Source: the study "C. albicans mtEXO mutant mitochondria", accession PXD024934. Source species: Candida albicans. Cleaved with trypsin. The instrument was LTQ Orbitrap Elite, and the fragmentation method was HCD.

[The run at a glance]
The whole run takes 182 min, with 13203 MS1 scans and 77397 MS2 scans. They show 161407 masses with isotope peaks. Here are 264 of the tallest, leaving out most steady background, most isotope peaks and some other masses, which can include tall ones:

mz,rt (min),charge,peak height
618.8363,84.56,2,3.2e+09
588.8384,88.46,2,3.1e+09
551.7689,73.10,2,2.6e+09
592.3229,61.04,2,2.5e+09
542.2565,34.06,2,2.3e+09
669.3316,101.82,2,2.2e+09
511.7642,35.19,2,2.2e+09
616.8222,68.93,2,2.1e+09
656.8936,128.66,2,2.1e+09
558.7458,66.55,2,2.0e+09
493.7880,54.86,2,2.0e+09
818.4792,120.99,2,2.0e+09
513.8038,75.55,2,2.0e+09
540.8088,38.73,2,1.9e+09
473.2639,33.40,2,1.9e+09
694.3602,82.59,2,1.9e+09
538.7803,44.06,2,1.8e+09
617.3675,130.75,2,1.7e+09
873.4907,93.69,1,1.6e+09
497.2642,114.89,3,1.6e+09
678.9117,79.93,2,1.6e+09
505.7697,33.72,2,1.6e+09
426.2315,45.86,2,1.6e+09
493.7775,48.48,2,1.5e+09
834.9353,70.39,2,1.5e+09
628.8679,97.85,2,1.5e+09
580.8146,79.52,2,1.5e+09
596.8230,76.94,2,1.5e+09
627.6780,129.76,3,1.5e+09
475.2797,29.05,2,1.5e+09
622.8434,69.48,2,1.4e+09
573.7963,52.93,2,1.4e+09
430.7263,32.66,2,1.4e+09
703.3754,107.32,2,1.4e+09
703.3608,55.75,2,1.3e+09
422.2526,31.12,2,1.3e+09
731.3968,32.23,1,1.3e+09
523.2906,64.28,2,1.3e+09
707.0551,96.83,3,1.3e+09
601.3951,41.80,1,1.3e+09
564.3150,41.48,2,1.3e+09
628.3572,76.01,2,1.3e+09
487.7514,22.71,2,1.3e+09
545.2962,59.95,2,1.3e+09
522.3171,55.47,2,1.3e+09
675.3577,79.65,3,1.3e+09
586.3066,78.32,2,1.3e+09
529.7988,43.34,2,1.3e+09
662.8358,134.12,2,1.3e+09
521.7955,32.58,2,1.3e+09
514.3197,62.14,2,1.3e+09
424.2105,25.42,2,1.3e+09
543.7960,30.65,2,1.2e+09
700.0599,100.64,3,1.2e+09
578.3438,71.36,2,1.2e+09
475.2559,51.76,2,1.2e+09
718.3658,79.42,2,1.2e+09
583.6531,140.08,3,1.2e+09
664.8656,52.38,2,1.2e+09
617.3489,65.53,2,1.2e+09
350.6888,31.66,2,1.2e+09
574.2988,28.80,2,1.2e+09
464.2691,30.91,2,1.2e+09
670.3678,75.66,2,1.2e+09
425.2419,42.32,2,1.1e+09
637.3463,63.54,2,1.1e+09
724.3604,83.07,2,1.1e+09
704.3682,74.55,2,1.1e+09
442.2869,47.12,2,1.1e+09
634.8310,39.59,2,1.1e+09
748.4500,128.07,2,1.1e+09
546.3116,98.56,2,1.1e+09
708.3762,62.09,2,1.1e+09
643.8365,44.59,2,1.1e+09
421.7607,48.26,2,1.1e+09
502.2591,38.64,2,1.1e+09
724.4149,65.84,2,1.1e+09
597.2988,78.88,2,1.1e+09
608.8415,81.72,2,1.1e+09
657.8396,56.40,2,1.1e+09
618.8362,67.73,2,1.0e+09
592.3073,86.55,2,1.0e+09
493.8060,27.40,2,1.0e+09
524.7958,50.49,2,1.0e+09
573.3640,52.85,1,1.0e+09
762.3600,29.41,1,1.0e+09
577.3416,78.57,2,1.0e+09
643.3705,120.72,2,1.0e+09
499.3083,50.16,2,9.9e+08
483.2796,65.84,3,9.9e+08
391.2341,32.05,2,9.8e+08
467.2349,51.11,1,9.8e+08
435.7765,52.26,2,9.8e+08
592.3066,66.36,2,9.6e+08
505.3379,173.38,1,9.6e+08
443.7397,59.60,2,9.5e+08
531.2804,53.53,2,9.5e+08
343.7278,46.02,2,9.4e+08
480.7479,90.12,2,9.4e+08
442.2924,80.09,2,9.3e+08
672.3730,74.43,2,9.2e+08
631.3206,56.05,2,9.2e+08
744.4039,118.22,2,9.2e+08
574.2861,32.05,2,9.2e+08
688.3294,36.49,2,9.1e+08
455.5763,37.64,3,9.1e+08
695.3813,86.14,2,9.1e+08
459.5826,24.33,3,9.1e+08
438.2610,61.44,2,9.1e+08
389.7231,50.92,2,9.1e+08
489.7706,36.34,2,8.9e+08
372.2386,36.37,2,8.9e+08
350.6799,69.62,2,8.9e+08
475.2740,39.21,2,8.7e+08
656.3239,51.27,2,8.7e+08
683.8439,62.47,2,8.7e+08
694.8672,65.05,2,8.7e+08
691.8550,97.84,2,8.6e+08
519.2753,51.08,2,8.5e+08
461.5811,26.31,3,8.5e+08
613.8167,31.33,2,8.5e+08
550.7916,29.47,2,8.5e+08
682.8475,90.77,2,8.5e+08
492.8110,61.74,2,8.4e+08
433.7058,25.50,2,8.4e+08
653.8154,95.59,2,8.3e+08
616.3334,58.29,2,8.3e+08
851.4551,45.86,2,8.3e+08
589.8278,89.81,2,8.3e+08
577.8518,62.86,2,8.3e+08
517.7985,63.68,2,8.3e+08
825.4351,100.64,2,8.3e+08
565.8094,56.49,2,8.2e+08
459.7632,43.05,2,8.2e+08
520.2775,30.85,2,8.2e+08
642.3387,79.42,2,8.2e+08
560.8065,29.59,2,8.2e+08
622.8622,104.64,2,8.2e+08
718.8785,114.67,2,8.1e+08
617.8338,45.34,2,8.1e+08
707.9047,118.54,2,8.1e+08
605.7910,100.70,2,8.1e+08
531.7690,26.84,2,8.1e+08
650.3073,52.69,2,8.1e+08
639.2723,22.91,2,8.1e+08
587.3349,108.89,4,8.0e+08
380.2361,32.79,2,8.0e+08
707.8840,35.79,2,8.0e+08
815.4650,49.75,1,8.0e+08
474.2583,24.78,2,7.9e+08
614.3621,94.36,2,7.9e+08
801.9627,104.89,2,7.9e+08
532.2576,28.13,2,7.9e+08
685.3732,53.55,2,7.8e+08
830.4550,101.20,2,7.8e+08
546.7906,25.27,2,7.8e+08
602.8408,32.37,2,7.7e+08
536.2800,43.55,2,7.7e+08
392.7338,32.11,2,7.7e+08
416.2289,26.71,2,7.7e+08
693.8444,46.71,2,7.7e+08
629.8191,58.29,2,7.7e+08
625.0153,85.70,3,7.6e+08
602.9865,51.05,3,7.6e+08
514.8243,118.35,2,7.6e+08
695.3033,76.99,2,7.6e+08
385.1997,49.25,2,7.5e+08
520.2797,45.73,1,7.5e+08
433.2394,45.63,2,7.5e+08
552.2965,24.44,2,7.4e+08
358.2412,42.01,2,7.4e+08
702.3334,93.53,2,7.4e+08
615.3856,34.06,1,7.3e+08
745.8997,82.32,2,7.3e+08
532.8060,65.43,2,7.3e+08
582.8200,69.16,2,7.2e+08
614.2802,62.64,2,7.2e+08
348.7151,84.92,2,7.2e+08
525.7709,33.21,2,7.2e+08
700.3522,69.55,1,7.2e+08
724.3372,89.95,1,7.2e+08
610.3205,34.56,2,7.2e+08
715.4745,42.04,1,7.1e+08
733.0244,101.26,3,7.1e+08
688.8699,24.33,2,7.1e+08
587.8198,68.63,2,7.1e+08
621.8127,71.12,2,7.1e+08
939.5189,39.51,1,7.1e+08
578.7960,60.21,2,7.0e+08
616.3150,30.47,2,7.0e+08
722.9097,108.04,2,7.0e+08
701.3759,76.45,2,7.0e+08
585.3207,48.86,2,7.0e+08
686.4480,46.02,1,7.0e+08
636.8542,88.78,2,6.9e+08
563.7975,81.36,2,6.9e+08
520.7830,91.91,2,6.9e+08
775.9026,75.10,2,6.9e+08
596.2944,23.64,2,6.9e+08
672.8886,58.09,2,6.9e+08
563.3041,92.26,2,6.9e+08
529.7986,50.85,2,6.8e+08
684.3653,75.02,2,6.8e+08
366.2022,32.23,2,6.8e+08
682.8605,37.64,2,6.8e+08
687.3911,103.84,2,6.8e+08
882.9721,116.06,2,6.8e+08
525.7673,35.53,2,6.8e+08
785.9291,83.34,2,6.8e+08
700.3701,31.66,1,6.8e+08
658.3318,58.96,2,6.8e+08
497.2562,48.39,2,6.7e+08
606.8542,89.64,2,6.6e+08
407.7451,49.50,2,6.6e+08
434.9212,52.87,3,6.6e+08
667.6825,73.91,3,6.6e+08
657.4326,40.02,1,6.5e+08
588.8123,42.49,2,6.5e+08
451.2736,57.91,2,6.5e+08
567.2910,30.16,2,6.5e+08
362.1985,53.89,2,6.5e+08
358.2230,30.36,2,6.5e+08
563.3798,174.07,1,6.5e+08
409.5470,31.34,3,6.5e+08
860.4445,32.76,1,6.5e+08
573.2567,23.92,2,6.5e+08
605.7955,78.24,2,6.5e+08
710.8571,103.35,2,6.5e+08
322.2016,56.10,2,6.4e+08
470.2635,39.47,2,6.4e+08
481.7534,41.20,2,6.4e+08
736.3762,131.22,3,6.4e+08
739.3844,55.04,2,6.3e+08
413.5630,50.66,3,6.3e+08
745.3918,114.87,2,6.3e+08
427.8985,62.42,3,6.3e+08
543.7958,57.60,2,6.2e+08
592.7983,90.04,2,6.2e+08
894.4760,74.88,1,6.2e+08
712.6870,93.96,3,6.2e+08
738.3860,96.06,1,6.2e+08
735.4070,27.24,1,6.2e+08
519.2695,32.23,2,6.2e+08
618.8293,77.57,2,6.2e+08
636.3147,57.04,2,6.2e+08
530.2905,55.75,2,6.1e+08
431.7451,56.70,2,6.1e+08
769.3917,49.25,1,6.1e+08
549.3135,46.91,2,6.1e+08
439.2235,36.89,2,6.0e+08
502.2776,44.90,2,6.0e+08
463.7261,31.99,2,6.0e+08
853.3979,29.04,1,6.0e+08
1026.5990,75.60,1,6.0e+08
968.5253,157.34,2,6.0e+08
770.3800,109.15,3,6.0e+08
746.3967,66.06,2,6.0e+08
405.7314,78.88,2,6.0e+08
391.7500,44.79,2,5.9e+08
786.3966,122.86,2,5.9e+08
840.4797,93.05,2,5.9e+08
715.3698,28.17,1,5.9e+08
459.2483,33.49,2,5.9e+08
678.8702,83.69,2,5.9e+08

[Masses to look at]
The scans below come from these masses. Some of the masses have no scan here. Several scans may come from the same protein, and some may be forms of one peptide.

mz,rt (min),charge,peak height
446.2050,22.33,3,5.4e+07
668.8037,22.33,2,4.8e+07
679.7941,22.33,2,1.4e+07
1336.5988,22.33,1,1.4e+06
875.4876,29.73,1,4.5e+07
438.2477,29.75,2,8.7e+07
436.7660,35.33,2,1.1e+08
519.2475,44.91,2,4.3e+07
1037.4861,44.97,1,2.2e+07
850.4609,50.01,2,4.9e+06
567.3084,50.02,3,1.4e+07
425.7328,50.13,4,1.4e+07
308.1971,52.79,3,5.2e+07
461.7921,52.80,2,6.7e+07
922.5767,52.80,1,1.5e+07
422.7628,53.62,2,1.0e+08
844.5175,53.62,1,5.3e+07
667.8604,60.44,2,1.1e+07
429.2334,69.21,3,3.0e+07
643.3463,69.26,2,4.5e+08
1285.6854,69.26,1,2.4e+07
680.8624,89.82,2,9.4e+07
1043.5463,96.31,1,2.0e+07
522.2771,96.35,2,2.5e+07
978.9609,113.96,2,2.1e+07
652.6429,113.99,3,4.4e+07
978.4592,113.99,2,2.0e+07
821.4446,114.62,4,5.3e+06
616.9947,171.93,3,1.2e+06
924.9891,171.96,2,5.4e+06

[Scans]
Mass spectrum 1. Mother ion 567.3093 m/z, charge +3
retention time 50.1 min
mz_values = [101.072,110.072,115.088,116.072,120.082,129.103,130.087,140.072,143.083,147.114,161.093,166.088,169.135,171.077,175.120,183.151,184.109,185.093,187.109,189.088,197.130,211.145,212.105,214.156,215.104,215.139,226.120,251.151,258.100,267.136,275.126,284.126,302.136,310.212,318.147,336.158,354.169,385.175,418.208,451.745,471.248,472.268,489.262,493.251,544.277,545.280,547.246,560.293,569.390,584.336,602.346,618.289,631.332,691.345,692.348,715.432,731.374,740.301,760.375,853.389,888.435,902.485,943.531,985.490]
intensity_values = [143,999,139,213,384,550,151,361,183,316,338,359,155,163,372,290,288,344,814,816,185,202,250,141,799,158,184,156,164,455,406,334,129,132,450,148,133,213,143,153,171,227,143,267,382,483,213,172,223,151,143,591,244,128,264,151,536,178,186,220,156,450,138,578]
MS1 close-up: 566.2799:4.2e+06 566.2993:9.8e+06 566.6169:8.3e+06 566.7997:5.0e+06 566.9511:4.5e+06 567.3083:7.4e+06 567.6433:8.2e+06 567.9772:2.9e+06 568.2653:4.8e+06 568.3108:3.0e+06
Peptide: HHLTIIPQEAHTFR
Assignment confidence: almost certain
Peak assignments: 101.072 imm Q; 110.072 imm H; 120.082 imm F; 175.120 y1; 275.126 b2; 471.248 b4-H2O; 489.262 b4; 493.251 y8^2; 560.293 y4; 584.336 b5-H2O; 602.346 b5; 631.332 y5; 715.432 b6; 760.375 y6; 888.435 y7; 985.490 y8

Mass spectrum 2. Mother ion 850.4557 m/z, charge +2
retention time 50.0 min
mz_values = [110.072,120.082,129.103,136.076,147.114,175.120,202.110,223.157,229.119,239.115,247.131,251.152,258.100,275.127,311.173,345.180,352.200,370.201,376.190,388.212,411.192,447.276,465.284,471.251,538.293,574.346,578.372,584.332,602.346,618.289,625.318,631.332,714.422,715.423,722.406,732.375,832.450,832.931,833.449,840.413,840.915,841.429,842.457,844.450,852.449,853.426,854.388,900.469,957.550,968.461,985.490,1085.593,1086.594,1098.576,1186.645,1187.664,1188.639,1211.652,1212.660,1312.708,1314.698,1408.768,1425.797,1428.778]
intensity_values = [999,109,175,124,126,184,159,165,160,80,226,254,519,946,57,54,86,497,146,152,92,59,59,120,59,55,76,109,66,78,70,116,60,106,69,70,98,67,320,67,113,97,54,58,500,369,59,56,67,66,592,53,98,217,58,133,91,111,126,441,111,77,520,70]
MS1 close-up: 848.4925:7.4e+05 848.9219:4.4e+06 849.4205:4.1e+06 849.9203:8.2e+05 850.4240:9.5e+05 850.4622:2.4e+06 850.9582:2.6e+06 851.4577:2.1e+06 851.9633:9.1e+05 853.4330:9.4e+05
The same neutral mass as scan 1, in a different charge state and at about the same time. The peaks in common include that scan's b2, b5, b6, y1, y5 and y8.
Peptide: HHLTIIPQEAHTFR
Assignment confidence: almost certain
Peak assignments: 110.072 imm H; 120.082 imm F; 175.120 y1; 223.157 internal HL-CO; 239.115 internal HT; 247.131 a2; 251.152 internal HL; 275.127 b2; 352.200 internal HLT; 370.201 b3-H2O; 388.212 b3; 465.284 internal HLTI; 471.251 b4-H2O; 574.346 a5; 584.332 b5-H2O; 602.346 b5; 631.332 y5; 715.423 b6; 968.461 y8-NH3; 985.490 y8; 1098.576 y9; 1211.652 y10; 1212.660 y10 M+1; 1312.708 y11; 1408.768 y12-NH3; 1425.797 y12

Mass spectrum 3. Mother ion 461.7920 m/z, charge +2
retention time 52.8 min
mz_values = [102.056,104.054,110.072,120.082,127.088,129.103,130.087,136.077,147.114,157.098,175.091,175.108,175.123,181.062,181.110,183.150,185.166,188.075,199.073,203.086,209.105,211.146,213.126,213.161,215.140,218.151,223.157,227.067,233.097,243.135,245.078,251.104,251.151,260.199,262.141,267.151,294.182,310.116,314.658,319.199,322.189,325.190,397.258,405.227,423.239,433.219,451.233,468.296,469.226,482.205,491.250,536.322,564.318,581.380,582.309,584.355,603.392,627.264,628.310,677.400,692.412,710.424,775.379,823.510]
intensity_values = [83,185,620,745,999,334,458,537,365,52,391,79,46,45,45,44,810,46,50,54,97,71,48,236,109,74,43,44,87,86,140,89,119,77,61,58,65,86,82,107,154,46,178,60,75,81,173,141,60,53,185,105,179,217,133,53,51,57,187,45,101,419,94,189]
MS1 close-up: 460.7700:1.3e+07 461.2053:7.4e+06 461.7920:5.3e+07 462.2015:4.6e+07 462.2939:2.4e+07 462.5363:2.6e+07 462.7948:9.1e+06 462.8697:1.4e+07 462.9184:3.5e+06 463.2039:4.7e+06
Peptide: VLELAHLK
Assignment confidence: almost certain
Peak assignments: 102.056 imm E; 110.072 imm H; 129.103 y1-H2O; 130.087 y1-NH3; 147.114 y1; 185.166 a2; 213.161 b2; 260.199 y2; 322.189 internal LAH; 397.258 y3; 451.233 internal ELAH; 468.296 y4; 581.380 y5; 692.412 y6-H2O; 710.424 y6; 823.510 y7
Apparently also in the isolation window: AMEDYFHGDTAK (3+), giving 203.086 b2; 218.151 y2; 319.199 y3; 491.250 y5; 628.310 y6; 775.379 y7

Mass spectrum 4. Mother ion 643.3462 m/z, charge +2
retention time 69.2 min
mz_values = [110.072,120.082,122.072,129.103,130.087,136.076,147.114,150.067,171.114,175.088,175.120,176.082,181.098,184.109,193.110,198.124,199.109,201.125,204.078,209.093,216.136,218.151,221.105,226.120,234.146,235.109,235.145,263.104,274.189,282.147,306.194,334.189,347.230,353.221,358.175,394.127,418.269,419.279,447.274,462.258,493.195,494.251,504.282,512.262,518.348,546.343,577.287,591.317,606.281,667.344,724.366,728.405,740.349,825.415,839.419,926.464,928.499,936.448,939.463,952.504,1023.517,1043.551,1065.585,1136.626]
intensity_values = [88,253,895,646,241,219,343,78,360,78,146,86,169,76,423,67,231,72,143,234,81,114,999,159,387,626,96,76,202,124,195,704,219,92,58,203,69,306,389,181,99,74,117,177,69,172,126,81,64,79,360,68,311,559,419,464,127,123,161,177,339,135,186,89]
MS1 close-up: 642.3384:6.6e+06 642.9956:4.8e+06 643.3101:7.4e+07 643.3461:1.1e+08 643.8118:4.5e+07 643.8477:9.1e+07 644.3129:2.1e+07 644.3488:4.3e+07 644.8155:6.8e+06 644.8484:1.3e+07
Peptide: NKDSIFYSLAK
Assignment confidence: highly likely
Peak assignments: 120.082 imm F; 129.103 y1-H2O; 130.087 y1-NH3; 136.076 imm Y; 147.114 y1; 201.125 y2-NH3; 218.151 y2; 226.120 b2-NH3; 358.175 b3; 418.269 y4; 728.405 y6; 1043.551 y9
Apparently also in the isolation window: DFPTTGYTEVR (2+), giving 175.120 y1; 263.104 b2; 274.189 y2; 504.282 y4; 667.344 y5; 724.366 y6; 825.415 y7; 926.464 y8; 1023.517 y9

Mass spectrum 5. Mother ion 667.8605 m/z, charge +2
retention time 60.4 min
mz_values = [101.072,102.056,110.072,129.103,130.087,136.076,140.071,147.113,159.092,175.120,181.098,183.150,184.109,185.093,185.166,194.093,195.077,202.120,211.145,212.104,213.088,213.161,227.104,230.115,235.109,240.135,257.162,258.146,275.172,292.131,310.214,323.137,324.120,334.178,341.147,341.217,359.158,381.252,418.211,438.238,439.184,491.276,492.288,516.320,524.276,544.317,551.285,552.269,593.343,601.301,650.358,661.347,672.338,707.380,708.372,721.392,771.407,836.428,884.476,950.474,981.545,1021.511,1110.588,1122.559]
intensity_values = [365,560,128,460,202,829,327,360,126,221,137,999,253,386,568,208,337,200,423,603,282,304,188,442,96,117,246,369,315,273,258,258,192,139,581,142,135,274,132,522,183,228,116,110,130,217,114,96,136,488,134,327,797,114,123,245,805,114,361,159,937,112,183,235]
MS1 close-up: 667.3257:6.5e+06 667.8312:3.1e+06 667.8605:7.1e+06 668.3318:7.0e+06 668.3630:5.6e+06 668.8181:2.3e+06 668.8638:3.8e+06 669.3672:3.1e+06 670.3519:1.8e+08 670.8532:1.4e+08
Peptide: LVTANQDTFAVR
Assignment confidence: highly likely
Peak assignments: 101.072 imm Q; 175.120 y1; 185.166 a2; 213.161 b2; 257.162 y2-NH3; 593.343 y5; 708.372 y6; 836.428 y7; 950.474 y8; 1021.511 y9; 1122.559 y10

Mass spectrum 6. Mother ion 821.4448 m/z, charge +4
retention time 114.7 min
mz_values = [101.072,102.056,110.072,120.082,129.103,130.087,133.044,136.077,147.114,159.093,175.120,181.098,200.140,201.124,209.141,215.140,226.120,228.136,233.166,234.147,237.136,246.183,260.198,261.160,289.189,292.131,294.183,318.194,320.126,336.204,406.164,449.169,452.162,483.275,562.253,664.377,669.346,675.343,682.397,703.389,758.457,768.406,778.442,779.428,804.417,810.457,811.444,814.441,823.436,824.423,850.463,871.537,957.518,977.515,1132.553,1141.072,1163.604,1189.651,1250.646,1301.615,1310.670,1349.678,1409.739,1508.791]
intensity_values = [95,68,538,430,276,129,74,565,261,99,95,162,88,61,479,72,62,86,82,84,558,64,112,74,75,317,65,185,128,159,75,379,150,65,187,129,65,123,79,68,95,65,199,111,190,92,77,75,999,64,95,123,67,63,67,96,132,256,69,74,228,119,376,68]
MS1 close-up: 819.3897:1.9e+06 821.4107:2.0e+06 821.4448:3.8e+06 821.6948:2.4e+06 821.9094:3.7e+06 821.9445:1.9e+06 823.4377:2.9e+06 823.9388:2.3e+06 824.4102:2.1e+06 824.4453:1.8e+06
Peptide: VRPESIQFVNDKPQISDNETLINLEIAAK via the M+1 peak
Assignment confidence: highly likely
Other contenders: VRPESIQFVNDKPQISDN(+0.98)ETLINLEIAAK - less likely
Peak assignments, taking the likeliest candidate: 101.072 imm Q; 102.056 imm E; 120.082 imm F; 129.103 y1-H2O; 130.087 y1-NH3; 147.114 y1; 200.140 y2-H2O; 201.124 y2-NH3; 289.189 y3; 336.204 b3-NH3; 664.377 b6-H2O; 682.397 b6; 758.457 y7; 804.417 b21^3; 810.457 b7; 871.537 y8; 957.518 b8; 977.515 b17^2; 1141.072 b20-NH3^2; 1310.670 b23-H2O^2

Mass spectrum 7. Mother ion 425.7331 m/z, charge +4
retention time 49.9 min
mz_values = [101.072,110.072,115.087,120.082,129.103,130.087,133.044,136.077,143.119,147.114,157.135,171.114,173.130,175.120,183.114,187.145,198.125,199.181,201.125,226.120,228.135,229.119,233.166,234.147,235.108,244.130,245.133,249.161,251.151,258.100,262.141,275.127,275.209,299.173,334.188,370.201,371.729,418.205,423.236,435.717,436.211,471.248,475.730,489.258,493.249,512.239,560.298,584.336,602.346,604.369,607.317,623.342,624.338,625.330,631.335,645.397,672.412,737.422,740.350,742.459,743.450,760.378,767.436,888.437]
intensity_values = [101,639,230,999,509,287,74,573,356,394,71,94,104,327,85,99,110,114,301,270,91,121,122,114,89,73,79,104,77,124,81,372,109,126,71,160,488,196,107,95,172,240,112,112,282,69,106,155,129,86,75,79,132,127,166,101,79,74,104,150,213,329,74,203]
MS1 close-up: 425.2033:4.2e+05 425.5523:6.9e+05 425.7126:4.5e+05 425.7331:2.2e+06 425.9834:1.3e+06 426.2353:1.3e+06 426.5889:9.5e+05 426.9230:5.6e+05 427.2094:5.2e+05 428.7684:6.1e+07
Same neutral mass as scan 1, at another charge and at about the same time. Recurring here: scan 1's b4, b5, y1, y4, y5, y6, y7 and y8^2.
Peptide: HHLTIIPQEAHTFR
Assignment confidence: almost certain
Peak assignments: 101.072 imm Q; 110.072 imm H; 120.082 imm F; 175.120 y1; 245.133 b4^2; 275.127 b2; 370.201 b3-H2O; 423.236 y3; 435.717 y7-H2O^2; 436.211 y7-NH3^2; 471.248 b4-H2O; 489.258 b4; 493.249 y8^2; 560.298 y4; 584.336 b5-H2O; 602.346 b5; 631.335 y5; 760.378 y6; 888.437 y7

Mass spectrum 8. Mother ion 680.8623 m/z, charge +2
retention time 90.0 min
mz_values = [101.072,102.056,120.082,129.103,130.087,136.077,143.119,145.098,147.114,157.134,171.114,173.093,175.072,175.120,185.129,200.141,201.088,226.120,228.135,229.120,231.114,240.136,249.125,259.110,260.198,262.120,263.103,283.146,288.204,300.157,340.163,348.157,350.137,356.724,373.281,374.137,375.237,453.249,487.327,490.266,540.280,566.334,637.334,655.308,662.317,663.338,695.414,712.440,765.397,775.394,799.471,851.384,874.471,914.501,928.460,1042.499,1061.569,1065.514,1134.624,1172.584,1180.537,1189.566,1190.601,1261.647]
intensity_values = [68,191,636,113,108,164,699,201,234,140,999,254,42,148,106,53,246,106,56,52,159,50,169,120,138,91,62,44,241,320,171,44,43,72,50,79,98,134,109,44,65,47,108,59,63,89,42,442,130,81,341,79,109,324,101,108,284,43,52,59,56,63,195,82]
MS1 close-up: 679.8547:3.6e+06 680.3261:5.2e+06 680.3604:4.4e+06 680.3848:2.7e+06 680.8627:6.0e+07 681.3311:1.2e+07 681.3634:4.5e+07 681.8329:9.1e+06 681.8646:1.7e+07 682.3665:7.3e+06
Peptide: VAEFDSPQNLLK
Assignment confidence: almost certain
Peak assignments: 101.072 imm Q; 102.056 imm E; 120.082 imm F; 129.103 y1-H2O; 130.087 y1-NH3; 143.119 a2; 147.114 y1; 171.114 b2; 200.141 internal NL-CO; 201.088 internal AE; 226.120 internal PQ; 228.135 internal NL; 260.198 y2; 263.103 internal FD; 300.157 b3; 340.163 internal PQN; 348.157 internal AEF; 350.137 internal FDS; 356.724 y6^2; 373.281 y3; 453.249 internal PQNL; 487.327 y4; 566.334 internal PQNLL; 695.414 y6-NH3; 712.440 y6; 799.471 y7; 914.501 y8; 1061.569 y9; 1261.647 y11
Apparently also in the isolation window: TAFNYQFDSIR (2+), giving 173.093 b2; 175.120 y1; 288.204 y2; 375.237 y3; 490.266 y4; 637.334 y5; 765.397 y6; 928.460 y7; 1042.499 y8; 1189.566 y9

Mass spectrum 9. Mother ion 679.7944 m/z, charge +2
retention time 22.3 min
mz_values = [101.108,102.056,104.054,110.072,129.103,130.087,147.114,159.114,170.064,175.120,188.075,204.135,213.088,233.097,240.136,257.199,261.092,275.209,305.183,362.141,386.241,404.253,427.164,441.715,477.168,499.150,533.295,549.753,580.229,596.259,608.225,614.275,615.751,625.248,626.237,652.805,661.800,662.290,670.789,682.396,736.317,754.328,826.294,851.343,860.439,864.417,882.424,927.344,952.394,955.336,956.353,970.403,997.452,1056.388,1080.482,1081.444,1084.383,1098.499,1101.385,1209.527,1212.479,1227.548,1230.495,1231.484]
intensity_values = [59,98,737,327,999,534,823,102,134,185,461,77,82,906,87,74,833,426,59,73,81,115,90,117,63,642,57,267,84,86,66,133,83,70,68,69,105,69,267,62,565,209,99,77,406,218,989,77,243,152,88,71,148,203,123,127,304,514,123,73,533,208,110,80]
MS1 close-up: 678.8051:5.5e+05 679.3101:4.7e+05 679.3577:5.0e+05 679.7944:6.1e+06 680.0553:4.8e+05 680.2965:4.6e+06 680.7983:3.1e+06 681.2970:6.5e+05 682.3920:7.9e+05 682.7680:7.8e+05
Peptide: METDPTEEEKK plus a sodium ion in place of a proton (+21.982 Da), site not determined
Assignment confidence: highly likely
Peak assignments: 101.108 imm K; 102.056 imm E; 104.054 imm M; 129.103 y1-H2O; 130.087 y1-NH3; 147.114 y1; 213.088 internal DP; 233.097 a2; 257.199 y2-H2O; 261.092 b2; 275.209 y2; 362.141 b3; 386.241 y3-H2O; 404.253 y3; 441.715 y7^2; 477.168 b4; 533.295 y4; 549.753 y9^2; 608.225 internal PTE(+21.98)EE; 614.275 y10^2; 670.789 precursor-H2O^2; 736.317 internal PTE(+21.98)EEK; 826.294 b7; 864.417 y7-H2O; 882.424 y7; 927.344 a8; 955.336 b8; 997.452 y8; 1056.388 a9; 1080.482 y9-H2O; 1084.383 b9; 1098.499 y9; 1209.527 y10-H2O; 1212.479 b10; 1227.548 y10

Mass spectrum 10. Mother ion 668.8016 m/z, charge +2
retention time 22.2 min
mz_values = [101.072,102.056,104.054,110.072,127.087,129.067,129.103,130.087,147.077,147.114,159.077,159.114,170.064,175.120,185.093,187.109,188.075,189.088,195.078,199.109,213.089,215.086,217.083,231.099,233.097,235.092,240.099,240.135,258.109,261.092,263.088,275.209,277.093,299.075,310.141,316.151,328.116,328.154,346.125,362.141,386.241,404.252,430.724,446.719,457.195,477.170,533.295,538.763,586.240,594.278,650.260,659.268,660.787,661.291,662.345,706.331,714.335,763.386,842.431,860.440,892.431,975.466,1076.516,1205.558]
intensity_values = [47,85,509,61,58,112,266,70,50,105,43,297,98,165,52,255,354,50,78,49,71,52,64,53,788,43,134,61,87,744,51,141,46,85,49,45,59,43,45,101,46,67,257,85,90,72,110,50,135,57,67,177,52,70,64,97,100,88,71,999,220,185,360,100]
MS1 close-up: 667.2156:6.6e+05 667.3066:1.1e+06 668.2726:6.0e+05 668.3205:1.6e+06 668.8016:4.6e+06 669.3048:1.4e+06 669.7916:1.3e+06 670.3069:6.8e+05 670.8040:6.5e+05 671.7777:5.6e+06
Compared with scan 9, the neutral mass is about 21.99 Da lighter. The peaks in common include that scan's b2, b3, b4, y1, y2, y3 and y4. Shifted by that mass, divided by the ion's charge: scan 9's y7 to 860.440, y7^2 to 430.724, y8 to 975.466, y9 to 1076.516, y9^2 to 538.763.
Peptide: METDPTEEEKK
Assignment confidence: almost certain
Peak assignments: 102.056 imm E; 104.054 imm M; 129.103 y1-H2O; 130.087 y1-NH3; 147.114 y1; 185.093 internal DP-CO; 189.088 internal TD-CO; 199.109 internal PT; 213.089 internal DP; 217.083 internal TD; 231.099 internal ET; 233.097 a2; 261.092 b2; 275.209 y2; 310.141 internal PTE-H2O; 328.116 internal ETD-H2O; 328.154 internal PTE; 346.125 internal ETD; 362.141 b3; 386.241 y3-H2O; 404.252 y3; 430.724 y7^2; 457.195 internal PTEE; 477.170 b4; 533.295 y4; 538.763 y9^2; 586.240 internal PTEEE; 594.278 y10-H2O^2; 662.345 y5; 714.335 internal PTEEEK; 763.386 y6; 842.431 y7-H2O; 860.440 y7; 975.466 y8; 1076.516 y9; 1205.558 y10

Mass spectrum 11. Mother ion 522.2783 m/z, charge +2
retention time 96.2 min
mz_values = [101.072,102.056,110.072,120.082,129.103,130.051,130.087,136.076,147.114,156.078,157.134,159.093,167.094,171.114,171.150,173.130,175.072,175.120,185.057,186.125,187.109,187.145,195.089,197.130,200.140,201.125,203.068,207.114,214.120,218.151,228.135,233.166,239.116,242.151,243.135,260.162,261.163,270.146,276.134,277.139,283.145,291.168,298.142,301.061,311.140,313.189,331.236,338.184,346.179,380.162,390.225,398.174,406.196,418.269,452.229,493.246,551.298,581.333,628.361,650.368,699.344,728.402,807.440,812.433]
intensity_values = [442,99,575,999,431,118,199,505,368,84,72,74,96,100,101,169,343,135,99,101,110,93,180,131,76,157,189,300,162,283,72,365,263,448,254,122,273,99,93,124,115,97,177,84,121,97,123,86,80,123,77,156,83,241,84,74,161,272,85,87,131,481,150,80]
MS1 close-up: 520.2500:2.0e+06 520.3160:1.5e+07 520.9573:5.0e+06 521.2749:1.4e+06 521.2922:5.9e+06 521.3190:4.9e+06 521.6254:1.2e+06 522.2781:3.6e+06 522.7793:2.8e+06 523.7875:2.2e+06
Relative to scan 4, this peptide measures about 242.14 Da lighter. Shared peaks include that scan's y1, y2, y4 and y6.
Peptide: DSIFYSLAK
Assignment confidence: almost certain
Peak assignments: 120.082 imm F; 129.103 y1-H2O; 130.087 y1-NH3; 136.076 imm Y; 147.114 y1; 175.072 a2; 185.057 b2-H2O; 200.140 y2-H2O; 201.125 y2-NH3; 203.068 b2; 218.151 y2; 291.168 y5^2; 298.142 b3-H2O; 331.236 y3; 380.162 internal FYS-H2O; 398.174 internal FYS; 418.269 y4; 581.333 y5; 728.402 y6

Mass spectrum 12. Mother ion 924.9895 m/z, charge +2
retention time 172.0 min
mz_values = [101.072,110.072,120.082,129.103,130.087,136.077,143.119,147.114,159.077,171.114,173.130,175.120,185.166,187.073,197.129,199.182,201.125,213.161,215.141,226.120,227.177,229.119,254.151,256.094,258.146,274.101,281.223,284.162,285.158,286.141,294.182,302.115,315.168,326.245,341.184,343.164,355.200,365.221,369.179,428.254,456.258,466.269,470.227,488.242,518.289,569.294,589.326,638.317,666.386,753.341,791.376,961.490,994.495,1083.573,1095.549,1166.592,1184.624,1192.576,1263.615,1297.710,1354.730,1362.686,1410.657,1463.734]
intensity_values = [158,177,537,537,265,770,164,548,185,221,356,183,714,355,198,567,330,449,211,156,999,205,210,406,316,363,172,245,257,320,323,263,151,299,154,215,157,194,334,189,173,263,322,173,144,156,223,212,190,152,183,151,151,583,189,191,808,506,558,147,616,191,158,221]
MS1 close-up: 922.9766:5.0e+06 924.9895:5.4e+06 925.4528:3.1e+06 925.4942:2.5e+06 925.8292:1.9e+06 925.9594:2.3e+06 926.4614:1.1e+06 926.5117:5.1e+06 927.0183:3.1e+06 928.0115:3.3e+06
Peptide: ILVLDEATAAVDFQTDK
Assignment confidence: almost certain
Peak assignments: 101.072 imm Q; 120.082 imm F; 129.103 y1-H2O; 130.087 y1-NH3; 147.114 y1; 199.182 a2; 227.177 b2; 286.141 internal AVD; 315.168 internal ATAA; 326.245 b3; 638.317 y5; 753.341 y6; 994.495 y9; 1095.549 y10; 1166.592 y11; 1410.657 y13

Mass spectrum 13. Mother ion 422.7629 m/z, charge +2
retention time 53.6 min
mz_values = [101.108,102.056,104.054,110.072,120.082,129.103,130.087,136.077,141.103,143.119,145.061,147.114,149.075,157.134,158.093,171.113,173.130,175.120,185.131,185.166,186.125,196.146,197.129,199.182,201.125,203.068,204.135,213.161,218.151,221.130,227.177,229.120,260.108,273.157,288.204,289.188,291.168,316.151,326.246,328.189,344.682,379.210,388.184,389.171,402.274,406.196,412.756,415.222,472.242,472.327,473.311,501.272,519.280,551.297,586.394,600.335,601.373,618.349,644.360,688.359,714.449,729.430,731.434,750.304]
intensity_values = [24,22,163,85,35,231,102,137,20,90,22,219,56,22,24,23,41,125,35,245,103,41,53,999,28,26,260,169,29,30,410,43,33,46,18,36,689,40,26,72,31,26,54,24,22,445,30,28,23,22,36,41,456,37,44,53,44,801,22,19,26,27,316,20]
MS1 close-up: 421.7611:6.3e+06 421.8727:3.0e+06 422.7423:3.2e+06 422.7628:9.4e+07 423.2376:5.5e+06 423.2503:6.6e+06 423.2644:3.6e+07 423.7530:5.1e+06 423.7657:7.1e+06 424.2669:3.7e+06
Peptide: ILVLDSGK
Assignment confidence: almost certain
Peak assignments: 101.108 imm K; 129.103 y1-H2O; 130.087 y1-NH3; 145.061 internal SG; 147.114 y1; 185.166 internal LV-CO; 186.125 y2-H2O; 199.182 a2; 201.125 internal LD-CO; 203.068 internal DS; 204.135 y2; 213.161 internal LV; 227.177 b2; 229.120 internal LD; 273.157 y3-H2O; 291.168 y3; 316.151 internal LDS; 326.246 b3; 328.189 internal VLD; 388.184 y4-H2O; 389.171 y4-NH3; 406.196 y4; 415.222 internal VLDS; 501.272 y5-H2O; 519.280 y5; 600.335 y6-H2O; 618.349 y6; 731.434 y7

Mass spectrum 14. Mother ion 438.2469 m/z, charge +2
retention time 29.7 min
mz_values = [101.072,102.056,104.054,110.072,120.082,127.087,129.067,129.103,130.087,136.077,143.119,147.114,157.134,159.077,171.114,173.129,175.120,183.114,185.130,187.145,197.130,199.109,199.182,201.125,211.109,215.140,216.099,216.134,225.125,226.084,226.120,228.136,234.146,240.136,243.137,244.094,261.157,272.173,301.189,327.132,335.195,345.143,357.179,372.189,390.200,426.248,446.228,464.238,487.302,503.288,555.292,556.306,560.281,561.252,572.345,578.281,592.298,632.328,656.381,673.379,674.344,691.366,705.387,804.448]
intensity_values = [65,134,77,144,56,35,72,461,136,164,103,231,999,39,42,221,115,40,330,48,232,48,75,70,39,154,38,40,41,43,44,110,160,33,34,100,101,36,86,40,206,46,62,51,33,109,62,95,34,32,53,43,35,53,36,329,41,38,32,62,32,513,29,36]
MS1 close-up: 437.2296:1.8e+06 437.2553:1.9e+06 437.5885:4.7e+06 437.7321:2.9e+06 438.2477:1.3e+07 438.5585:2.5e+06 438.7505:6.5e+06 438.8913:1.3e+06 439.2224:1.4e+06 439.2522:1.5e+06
Peptide: ALLNETSK
Assignment confidence: almost certain
Peak assignments: 102.056 imm E; 129.103 y1-H2O; 130.087 y1-NH3; 147.114 y1; 157.134 a2; 185.130 b2; 216.099 internal NE-CO; 216.134 y2-H2O; 226.084 internal NE-H2O; 228.136 internal LN; 234.146 y2; 244.094 internal NE; 327.132 internal NET-H2O; 335.195 y3; 345.143 internal NET; 357.179 internal LNE; 446.228 y4-H2O; 464.238 y4; 561.252 y5-NH3; 578.281 y5; 674.344 y6-NH3; 691.366 y6; 804.448 y7

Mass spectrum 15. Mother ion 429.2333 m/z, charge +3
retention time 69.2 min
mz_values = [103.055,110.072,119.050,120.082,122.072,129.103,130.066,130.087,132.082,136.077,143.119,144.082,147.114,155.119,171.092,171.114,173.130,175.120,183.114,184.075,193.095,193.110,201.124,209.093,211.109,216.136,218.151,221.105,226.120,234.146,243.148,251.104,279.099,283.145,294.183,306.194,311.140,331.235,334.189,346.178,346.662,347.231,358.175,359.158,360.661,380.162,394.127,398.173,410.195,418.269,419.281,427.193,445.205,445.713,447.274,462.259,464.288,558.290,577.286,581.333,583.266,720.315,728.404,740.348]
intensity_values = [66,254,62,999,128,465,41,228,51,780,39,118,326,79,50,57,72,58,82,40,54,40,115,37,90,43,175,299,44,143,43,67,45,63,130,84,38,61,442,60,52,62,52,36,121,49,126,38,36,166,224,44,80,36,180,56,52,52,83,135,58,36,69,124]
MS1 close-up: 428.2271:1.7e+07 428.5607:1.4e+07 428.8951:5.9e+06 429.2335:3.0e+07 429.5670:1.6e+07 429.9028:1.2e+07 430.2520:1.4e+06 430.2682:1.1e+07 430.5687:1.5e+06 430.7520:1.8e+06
Same neutral mass as scan 4, in a different charge state and at about the same time. Shared peaks include scan 4's b3, y1, y2, y4 and y6.
Peptide: NKDSIFYSLAK
Assignment confidence: almost certain
Peak assignments: 120.082 imm F; 129.103 y1-H2O; 130.087 y1-NH3; 136.077 imm Y; 147.114 y1; 201.124 y2-NH3; 218.151 y2; 226.120 b2-NH3; 243.148 b2; 251.104 internal YS; 283.145 internal FY-CO; 311.140 internal FY; 331.235 y3; 358.175 b3; 380.162 internal FYS-H2O; 398.173 internal FYS; 418.269 y4; 427.193 b4-H2O; 445.205 b4; 558.290 b5; 581.333 y5; 728.404 y6

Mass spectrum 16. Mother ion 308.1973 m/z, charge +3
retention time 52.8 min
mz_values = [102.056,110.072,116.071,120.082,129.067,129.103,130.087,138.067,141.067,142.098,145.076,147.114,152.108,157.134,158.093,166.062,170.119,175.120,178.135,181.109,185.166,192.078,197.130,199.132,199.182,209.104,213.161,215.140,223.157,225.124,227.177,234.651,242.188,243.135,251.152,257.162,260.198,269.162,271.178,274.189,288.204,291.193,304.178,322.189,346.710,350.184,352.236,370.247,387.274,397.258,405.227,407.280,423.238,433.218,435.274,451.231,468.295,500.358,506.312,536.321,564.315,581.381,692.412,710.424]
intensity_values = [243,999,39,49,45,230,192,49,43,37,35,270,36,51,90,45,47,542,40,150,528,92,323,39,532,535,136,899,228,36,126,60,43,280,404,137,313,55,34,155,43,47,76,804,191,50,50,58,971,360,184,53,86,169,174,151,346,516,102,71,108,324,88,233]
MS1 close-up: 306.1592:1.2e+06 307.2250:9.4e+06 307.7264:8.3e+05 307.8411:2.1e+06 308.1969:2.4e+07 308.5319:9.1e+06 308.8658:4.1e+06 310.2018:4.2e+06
The same neutral mass as scan 3, in a different charge state and at about the same time. Shared peaks include scan 3's b2, y1, y2, y3, y4, y5 and y6.
Peptide: VLELAHLK
Assignment confidence: almost certain
Peak assignments: 102.056 imm E; 110.072 imm H; 129.103 y1-H2O; 130.087 y1-NH3; 147.114 y1; 185.166 a2; 199.132 y3^2; 213.161 b2; 234.651 y4^2; 242.188 y2-H2O; 260.198 y2; 291.193 y5^2; 322.189 internal LAH; 346.710 y6-H2O^2; 397.258 y3; 435.274 internal LAHL; 451.231 internal ELAH; 468.295 y4; 581.381 y5; 692.412 y6-H2O; 710.424 y6

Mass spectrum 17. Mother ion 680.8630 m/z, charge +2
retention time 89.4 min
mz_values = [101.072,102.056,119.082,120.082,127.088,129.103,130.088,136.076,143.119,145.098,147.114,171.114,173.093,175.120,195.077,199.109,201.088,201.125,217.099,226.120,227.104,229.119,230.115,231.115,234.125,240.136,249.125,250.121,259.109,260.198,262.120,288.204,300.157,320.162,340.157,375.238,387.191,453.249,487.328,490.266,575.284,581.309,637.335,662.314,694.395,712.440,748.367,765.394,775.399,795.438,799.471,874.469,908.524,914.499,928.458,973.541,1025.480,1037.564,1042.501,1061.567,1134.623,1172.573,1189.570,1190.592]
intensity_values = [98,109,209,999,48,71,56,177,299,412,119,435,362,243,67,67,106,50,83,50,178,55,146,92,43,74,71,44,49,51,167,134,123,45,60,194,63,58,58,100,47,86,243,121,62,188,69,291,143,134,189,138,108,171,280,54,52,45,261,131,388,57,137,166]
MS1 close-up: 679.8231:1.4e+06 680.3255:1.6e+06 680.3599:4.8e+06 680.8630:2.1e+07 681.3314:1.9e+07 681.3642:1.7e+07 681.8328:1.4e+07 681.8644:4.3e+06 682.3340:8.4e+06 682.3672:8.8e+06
Same precursor as scan 8. Shared peaks include scan 8's b3, y1, y2, y4, y6, y7, y8 and y9.
Peptide: VAEFDSPQNLLK
Assignment confidence: almost certain
Peak assignments: 101.072 imm Q; 102.056 imm E; 120.082 imm F; 129.103 y1-H2O; 130.088 y1-NH3; 143.119 a2; 147.114 y1; 171.114 b2; 260.198 y2; 300.157 b3; 453.249 internal PQNL; 487.328 y4; 712.440 y6; 799.471 y7; 914.499 y8; 1061.567 y9
Apparently also in the isolation window: TAFNYQFDSIR (2+), giving 173.093 b2; 175.120 y1; 288.204 y2; 320.162 b3; 375.238 y3; 490.266 y4; 637.335 y5; 765.394 y6; 928.458 y7; 1042.501 y8; 1189.570 y9

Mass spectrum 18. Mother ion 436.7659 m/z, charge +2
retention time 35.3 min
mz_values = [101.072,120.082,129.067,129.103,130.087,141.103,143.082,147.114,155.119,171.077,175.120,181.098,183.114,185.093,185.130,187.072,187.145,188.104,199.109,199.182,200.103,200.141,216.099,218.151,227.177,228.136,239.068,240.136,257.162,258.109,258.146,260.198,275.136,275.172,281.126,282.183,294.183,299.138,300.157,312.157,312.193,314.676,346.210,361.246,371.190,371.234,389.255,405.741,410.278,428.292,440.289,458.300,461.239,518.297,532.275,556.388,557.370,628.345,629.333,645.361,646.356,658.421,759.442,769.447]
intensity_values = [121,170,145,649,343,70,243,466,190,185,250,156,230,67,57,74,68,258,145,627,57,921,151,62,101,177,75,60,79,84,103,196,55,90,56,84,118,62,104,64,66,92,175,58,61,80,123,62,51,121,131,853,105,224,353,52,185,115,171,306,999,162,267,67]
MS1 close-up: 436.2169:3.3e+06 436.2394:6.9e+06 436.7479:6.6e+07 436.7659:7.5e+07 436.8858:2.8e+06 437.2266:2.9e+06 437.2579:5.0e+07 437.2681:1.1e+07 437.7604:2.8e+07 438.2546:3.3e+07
Peptide: IIQETIR
Assignment confidence: about even
Other contenders: ILQETIR - about even
Peak assignments, taking the likeliest candidate: 101.072 imm Q; 175.120 y1; 199.182 a2; 227.177 b2; 314.676 y5-H2O^2; 389.255 y3; 518.297 y4; 628.345 y5-H2O; 629.333 y5-NH3; 646.356 y5; 759.442 y6

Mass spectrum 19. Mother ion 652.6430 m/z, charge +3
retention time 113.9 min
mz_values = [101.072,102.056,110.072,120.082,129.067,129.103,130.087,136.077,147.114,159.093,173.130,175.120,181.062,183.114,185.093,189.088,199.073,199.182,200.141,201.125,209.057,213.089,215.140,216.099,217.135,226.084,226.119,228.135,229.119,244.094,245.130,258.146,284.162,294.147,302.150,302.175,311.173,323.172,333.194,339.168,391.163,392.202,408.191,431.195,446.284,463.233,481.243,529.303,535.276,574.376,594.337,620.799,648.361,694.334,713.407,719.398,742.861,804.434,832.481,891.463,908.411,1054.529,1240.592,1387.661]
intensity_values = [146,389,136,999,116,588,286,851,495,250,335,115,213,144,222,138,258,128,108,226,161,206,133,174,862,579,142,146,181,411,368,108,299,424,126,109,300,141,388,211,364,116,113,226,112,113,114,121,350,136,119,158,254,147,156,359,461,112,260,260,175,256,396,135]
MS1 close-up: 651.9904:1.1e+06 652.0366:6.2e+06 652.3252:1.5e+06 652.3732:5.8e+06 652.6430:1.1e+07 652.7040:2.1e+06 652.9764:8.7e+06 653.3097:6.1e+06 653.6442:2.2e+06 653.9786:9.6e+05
Peptide: ENLDPFGEYSDDKLWK
Assignment confidence: almost certain
Peak assignments: 102.056 a1; 120.082 imm F; 129.103 y1-H2O; 130.087 y1-NH3; 136.077 imm Y; 147.114 y1; 159.093 imm W; 185.093 internal DP-CO; 200.141 internal NL-CO; 201.125 internal LD-CO; 213.089 internal DP; 216.099 a2; 217.135 internal PF-CO; 226.084 b2-H2O; 228.135 internal NL; 229.119 internal LD; 244.094 b2; 245.130 internal PF; 302.150 internal PFG; 333.194 y2; 339.168 b3-H2O; 431.195 internal PFGE; 574.376 y4; 620.799 y10^2; 694.334 y11^2; 742.861 y12^2; 804.434 y6; 891.463 y7; 1054.529 y8; 1240.592 y10; 1387.661 y11

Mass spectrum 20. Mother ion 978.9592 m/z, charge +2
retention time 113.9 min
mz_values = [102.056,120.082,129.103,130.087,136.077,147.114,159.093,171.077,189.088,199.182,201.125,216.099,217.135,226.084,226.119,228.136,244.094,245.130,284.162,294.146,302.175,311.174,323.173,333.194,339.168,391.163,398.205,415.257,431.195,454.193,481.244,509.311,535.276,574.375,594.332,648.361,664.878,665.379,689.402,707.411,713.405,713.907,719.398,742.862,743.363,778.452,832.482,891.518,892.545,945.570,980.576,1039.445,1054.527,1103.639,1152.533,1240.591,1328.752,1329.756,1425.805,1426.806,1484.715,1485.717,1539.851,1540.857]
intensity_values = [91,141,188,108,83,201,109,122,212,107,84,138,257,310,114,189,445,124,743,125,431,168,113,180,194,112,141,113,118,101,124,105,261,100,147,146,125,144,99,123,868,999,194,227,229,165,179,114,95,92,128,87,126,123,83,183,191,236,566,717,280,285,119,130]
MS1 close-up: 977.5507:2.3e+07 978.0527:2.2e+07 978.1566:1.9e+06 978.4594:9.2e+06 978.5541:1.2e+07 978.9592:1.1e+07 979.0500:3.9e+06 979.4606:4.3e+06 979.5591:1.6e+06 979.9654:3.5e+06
Peptide: ENLDPFGEYSDDKLWK via the M+1 peak
Assignment confidence: almost certain
Peak assignments: 102.056 a1; 120.082 imm F; 129.103 y1-H2O; 130.087 y1-NH3; 136.077 imm Y; 147.114 y1; 159.093 imm W; 216.099 a2; 226.084 b2-H2O; 244.094 b2; 333.194 y2; 339.168 b3-H2O; 431.195 internal PFGE; 454.193 b4-H2O; 574.375 y4; 689.402 y5; 742.862 y12^2; 743.363 y12^2 M+1; 1054.527 y8; 1240.591 y10; 1484.715 y12; 1485.717 y12 M+1

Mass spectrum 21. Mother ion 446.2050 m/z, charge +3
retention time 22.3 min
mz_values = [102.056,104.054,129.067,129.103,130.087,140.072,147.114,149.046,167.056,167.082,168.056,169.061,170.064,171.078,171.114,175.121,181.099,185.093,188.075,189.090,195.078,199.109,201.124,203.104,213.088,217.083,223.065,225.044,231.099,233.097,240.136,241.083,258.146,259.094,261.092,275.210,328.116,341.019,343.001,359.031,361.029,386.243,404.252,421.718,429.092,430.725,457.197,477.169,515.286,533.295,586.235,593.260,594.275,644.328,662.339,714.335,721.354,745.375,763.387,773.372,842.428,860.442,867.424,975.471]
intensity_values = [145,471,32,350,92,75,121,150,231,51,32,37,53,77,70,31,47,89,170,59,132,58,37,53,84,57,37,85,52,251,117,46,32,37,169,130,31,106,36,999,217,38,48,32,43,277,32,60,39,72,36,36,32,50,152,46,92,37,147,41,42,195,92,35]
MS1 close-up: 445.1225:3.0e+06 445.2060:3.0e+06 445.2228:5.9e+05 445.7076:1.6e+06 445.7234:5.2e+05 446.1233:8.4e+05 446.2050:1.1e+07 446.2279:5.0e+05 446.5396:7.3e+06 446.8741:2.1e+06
The same neutral mass as scan 10, at another charge and at about the same time. Recurring here: scan 10's y2, y3, y4, y5, y6, y7, y7^2 and y8.
Peptide: METDPTEEEKK
Assignment confidence: almost certain
Peak assignments: 102.056 imm E; 104.054 imm M; 129.103 y1-H2O; 130.087 y1-NH3; 147.114 y1; 233.097 a2; 258.146 y4-H2O^2; 261.092 b2; 275.210 y2; 386.243 y3-H2O; 404.252 y3; 421.718 y7-H2O^2; 430.725 y7^2; 457.197 internal PTEE; 477.169 b4; 515.286 y4-H2O; 533.295 y4; 586.235 internal PTEEE; 594.275 y10-H2O^2; 644.328 y5-H2O; 662.339 y5; 714.335 internal PTEEEK; 745.375 y6-H2O; 763.387 y6; 842.428 y7-H2O; 860.442 y7; 975.471 y8

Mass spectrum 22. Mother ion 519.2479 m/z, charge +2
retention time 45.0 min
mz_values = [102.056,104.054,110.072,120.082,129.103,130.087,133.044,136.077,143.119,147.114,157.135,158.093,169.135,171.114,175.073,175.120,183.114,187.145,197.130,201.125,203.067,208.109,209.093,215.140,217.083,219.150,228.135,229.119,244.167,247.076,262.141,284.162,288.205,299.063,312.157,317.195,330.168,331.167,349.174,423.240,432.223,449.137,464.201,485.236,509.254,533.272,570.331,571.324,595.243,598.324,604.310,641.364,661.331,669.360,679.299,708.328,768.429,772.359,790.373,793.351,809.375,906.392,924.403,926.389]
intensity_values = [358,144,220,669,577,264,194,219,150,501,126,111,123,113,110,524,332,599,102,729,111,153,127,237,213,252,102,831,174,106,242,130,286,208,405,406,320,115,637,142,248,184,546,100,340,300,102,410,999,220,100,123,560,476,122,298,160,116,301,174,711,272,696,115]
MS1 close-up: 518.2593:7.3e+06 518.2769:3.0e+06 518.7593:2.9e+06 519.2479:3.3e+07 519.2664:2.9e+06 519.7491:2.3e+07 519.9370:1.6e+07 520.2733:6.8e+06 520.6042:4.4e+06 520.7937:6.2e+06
Peptide: IDTIMDSDK
Assignment confidence: almost certain
Peak assignments: 104.054 imm M; 129.103 y1-H2O; 130.087 y1-NH3; 147.114 y1; 175.073 internal DS-CO; 187.145 internal TI-CO; 197.130 internal TI-H2O; 201.125 a2; 203.067 internal DS; 215.140 internal TI; 217.083 internal DT; 229.119 b2; 247.076 internal MD; 262.141 y2; 312.157 b3-H2O; 330.168 b3; 331.167 y3-H2O; 349.174 y3; 449.137 internal MDSD; 464.201 y4; 595.243 y5; 708.328 y6; 809.375 y7; 906.392 y8-H2O; 924.403 y8

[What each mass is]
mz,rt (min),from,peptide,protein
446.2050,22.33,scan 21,METDPTEEEKK,MLT1
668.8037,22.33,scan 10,METDPTEEEKK,MLT1
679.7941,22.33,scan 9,"METDPTEEEKK plus a sodium ion in place of a proton (+21.982 Da), site not determined",MLT1
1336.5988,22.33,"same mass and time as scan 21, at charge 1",METDPTEEEKK,MLT1
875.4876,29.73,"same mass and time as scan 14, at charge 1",ALLNETSK,MLT1
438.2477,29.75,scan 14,ALLNETSK,MLT1
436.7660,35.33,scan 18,IIQETIR (I or L uncertain),MLT1
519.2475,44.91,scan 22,IDTIMDSDK,MLT1
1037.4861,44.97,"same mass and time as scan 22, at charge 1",IDTIMDSDK,MLT1
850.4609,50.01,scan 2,HHLTIIPQEAHTFR,MLT1
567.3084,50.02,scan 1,HHLTIIPQEAHTFR,MLT1
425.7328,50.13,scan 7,HHLTIIPQEAHTFR,MLT1
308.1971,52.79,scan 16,VLELAHLK,MLT1
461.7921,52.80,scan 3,VLELAHLK,MLT1
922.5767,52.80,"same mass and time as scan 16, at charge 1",VLELAHLK,MLT1
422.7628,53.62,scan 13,ILVLDSGK,MLT1
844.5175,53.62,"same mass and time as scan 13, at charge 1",ILVLDSGK,MLT1
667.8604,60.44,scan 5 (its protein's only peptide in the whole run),LVTANQDTFAVR,Calcium-transporting ATPase (A0A8H6F2S1) (rests on one peptide)
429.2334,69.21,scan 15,NKDSIFYSLAK,MLT1
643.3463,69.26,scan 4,NKDSIFYSLAK,MLT1
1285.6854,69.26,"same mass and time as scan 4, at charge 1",NKDSIFYSLAK,MLT1
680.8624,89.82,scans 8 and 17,VAEFDSPQNLLK,MLT1
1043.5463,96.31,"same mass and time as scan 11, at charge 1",DSIFYSLAK,MLT1
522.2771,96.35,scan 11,DSIFYSLAK,MLT1
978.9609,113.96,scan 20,ENLDPFGEYSDDKLWK via the M+1 peak,MLT1
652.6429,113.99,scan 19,ENLDPFGEYSDDKLWK,MLT1
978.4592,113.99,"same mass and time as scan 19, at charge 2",ENLDPFGEYSDDKLWK,MLT1
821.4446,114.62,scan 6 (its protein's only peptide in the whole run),VRPESIQFVNDKPQISDNETLINLEIAAK via the M+1 peak,Calcium-transporting ATPase (A0A8H6F2S1) (rests on one peptide)
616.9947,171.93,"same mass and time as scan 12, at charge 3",ILVLDEATAAVDFQTDK,MLT1
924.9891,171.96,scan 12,ILVLDEATAAVDFQTDK,MLT1

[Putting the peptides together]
- Scans 1, 2, 3, 4, 7, 8, 9, 10, 11, 12, 13, 14, 15, 16, 17, 18, 19, 20, 21 and 22: 12 peptides of Multiple drug resistance-associated protein-like transporter 1 (MLT1, Q5A762). These scans cover residues 1420-1433, 1438-1461, 1467-1477, 1515-1546 and 1561-1600 of its 1606 residues.
- Scans 5 and 6: 2 peptides of Calcium-transporting ATPase (FOB64_003496, A0A8H6F2S1). These scans cover residues 10-38 and 110-121 of its 893 residues.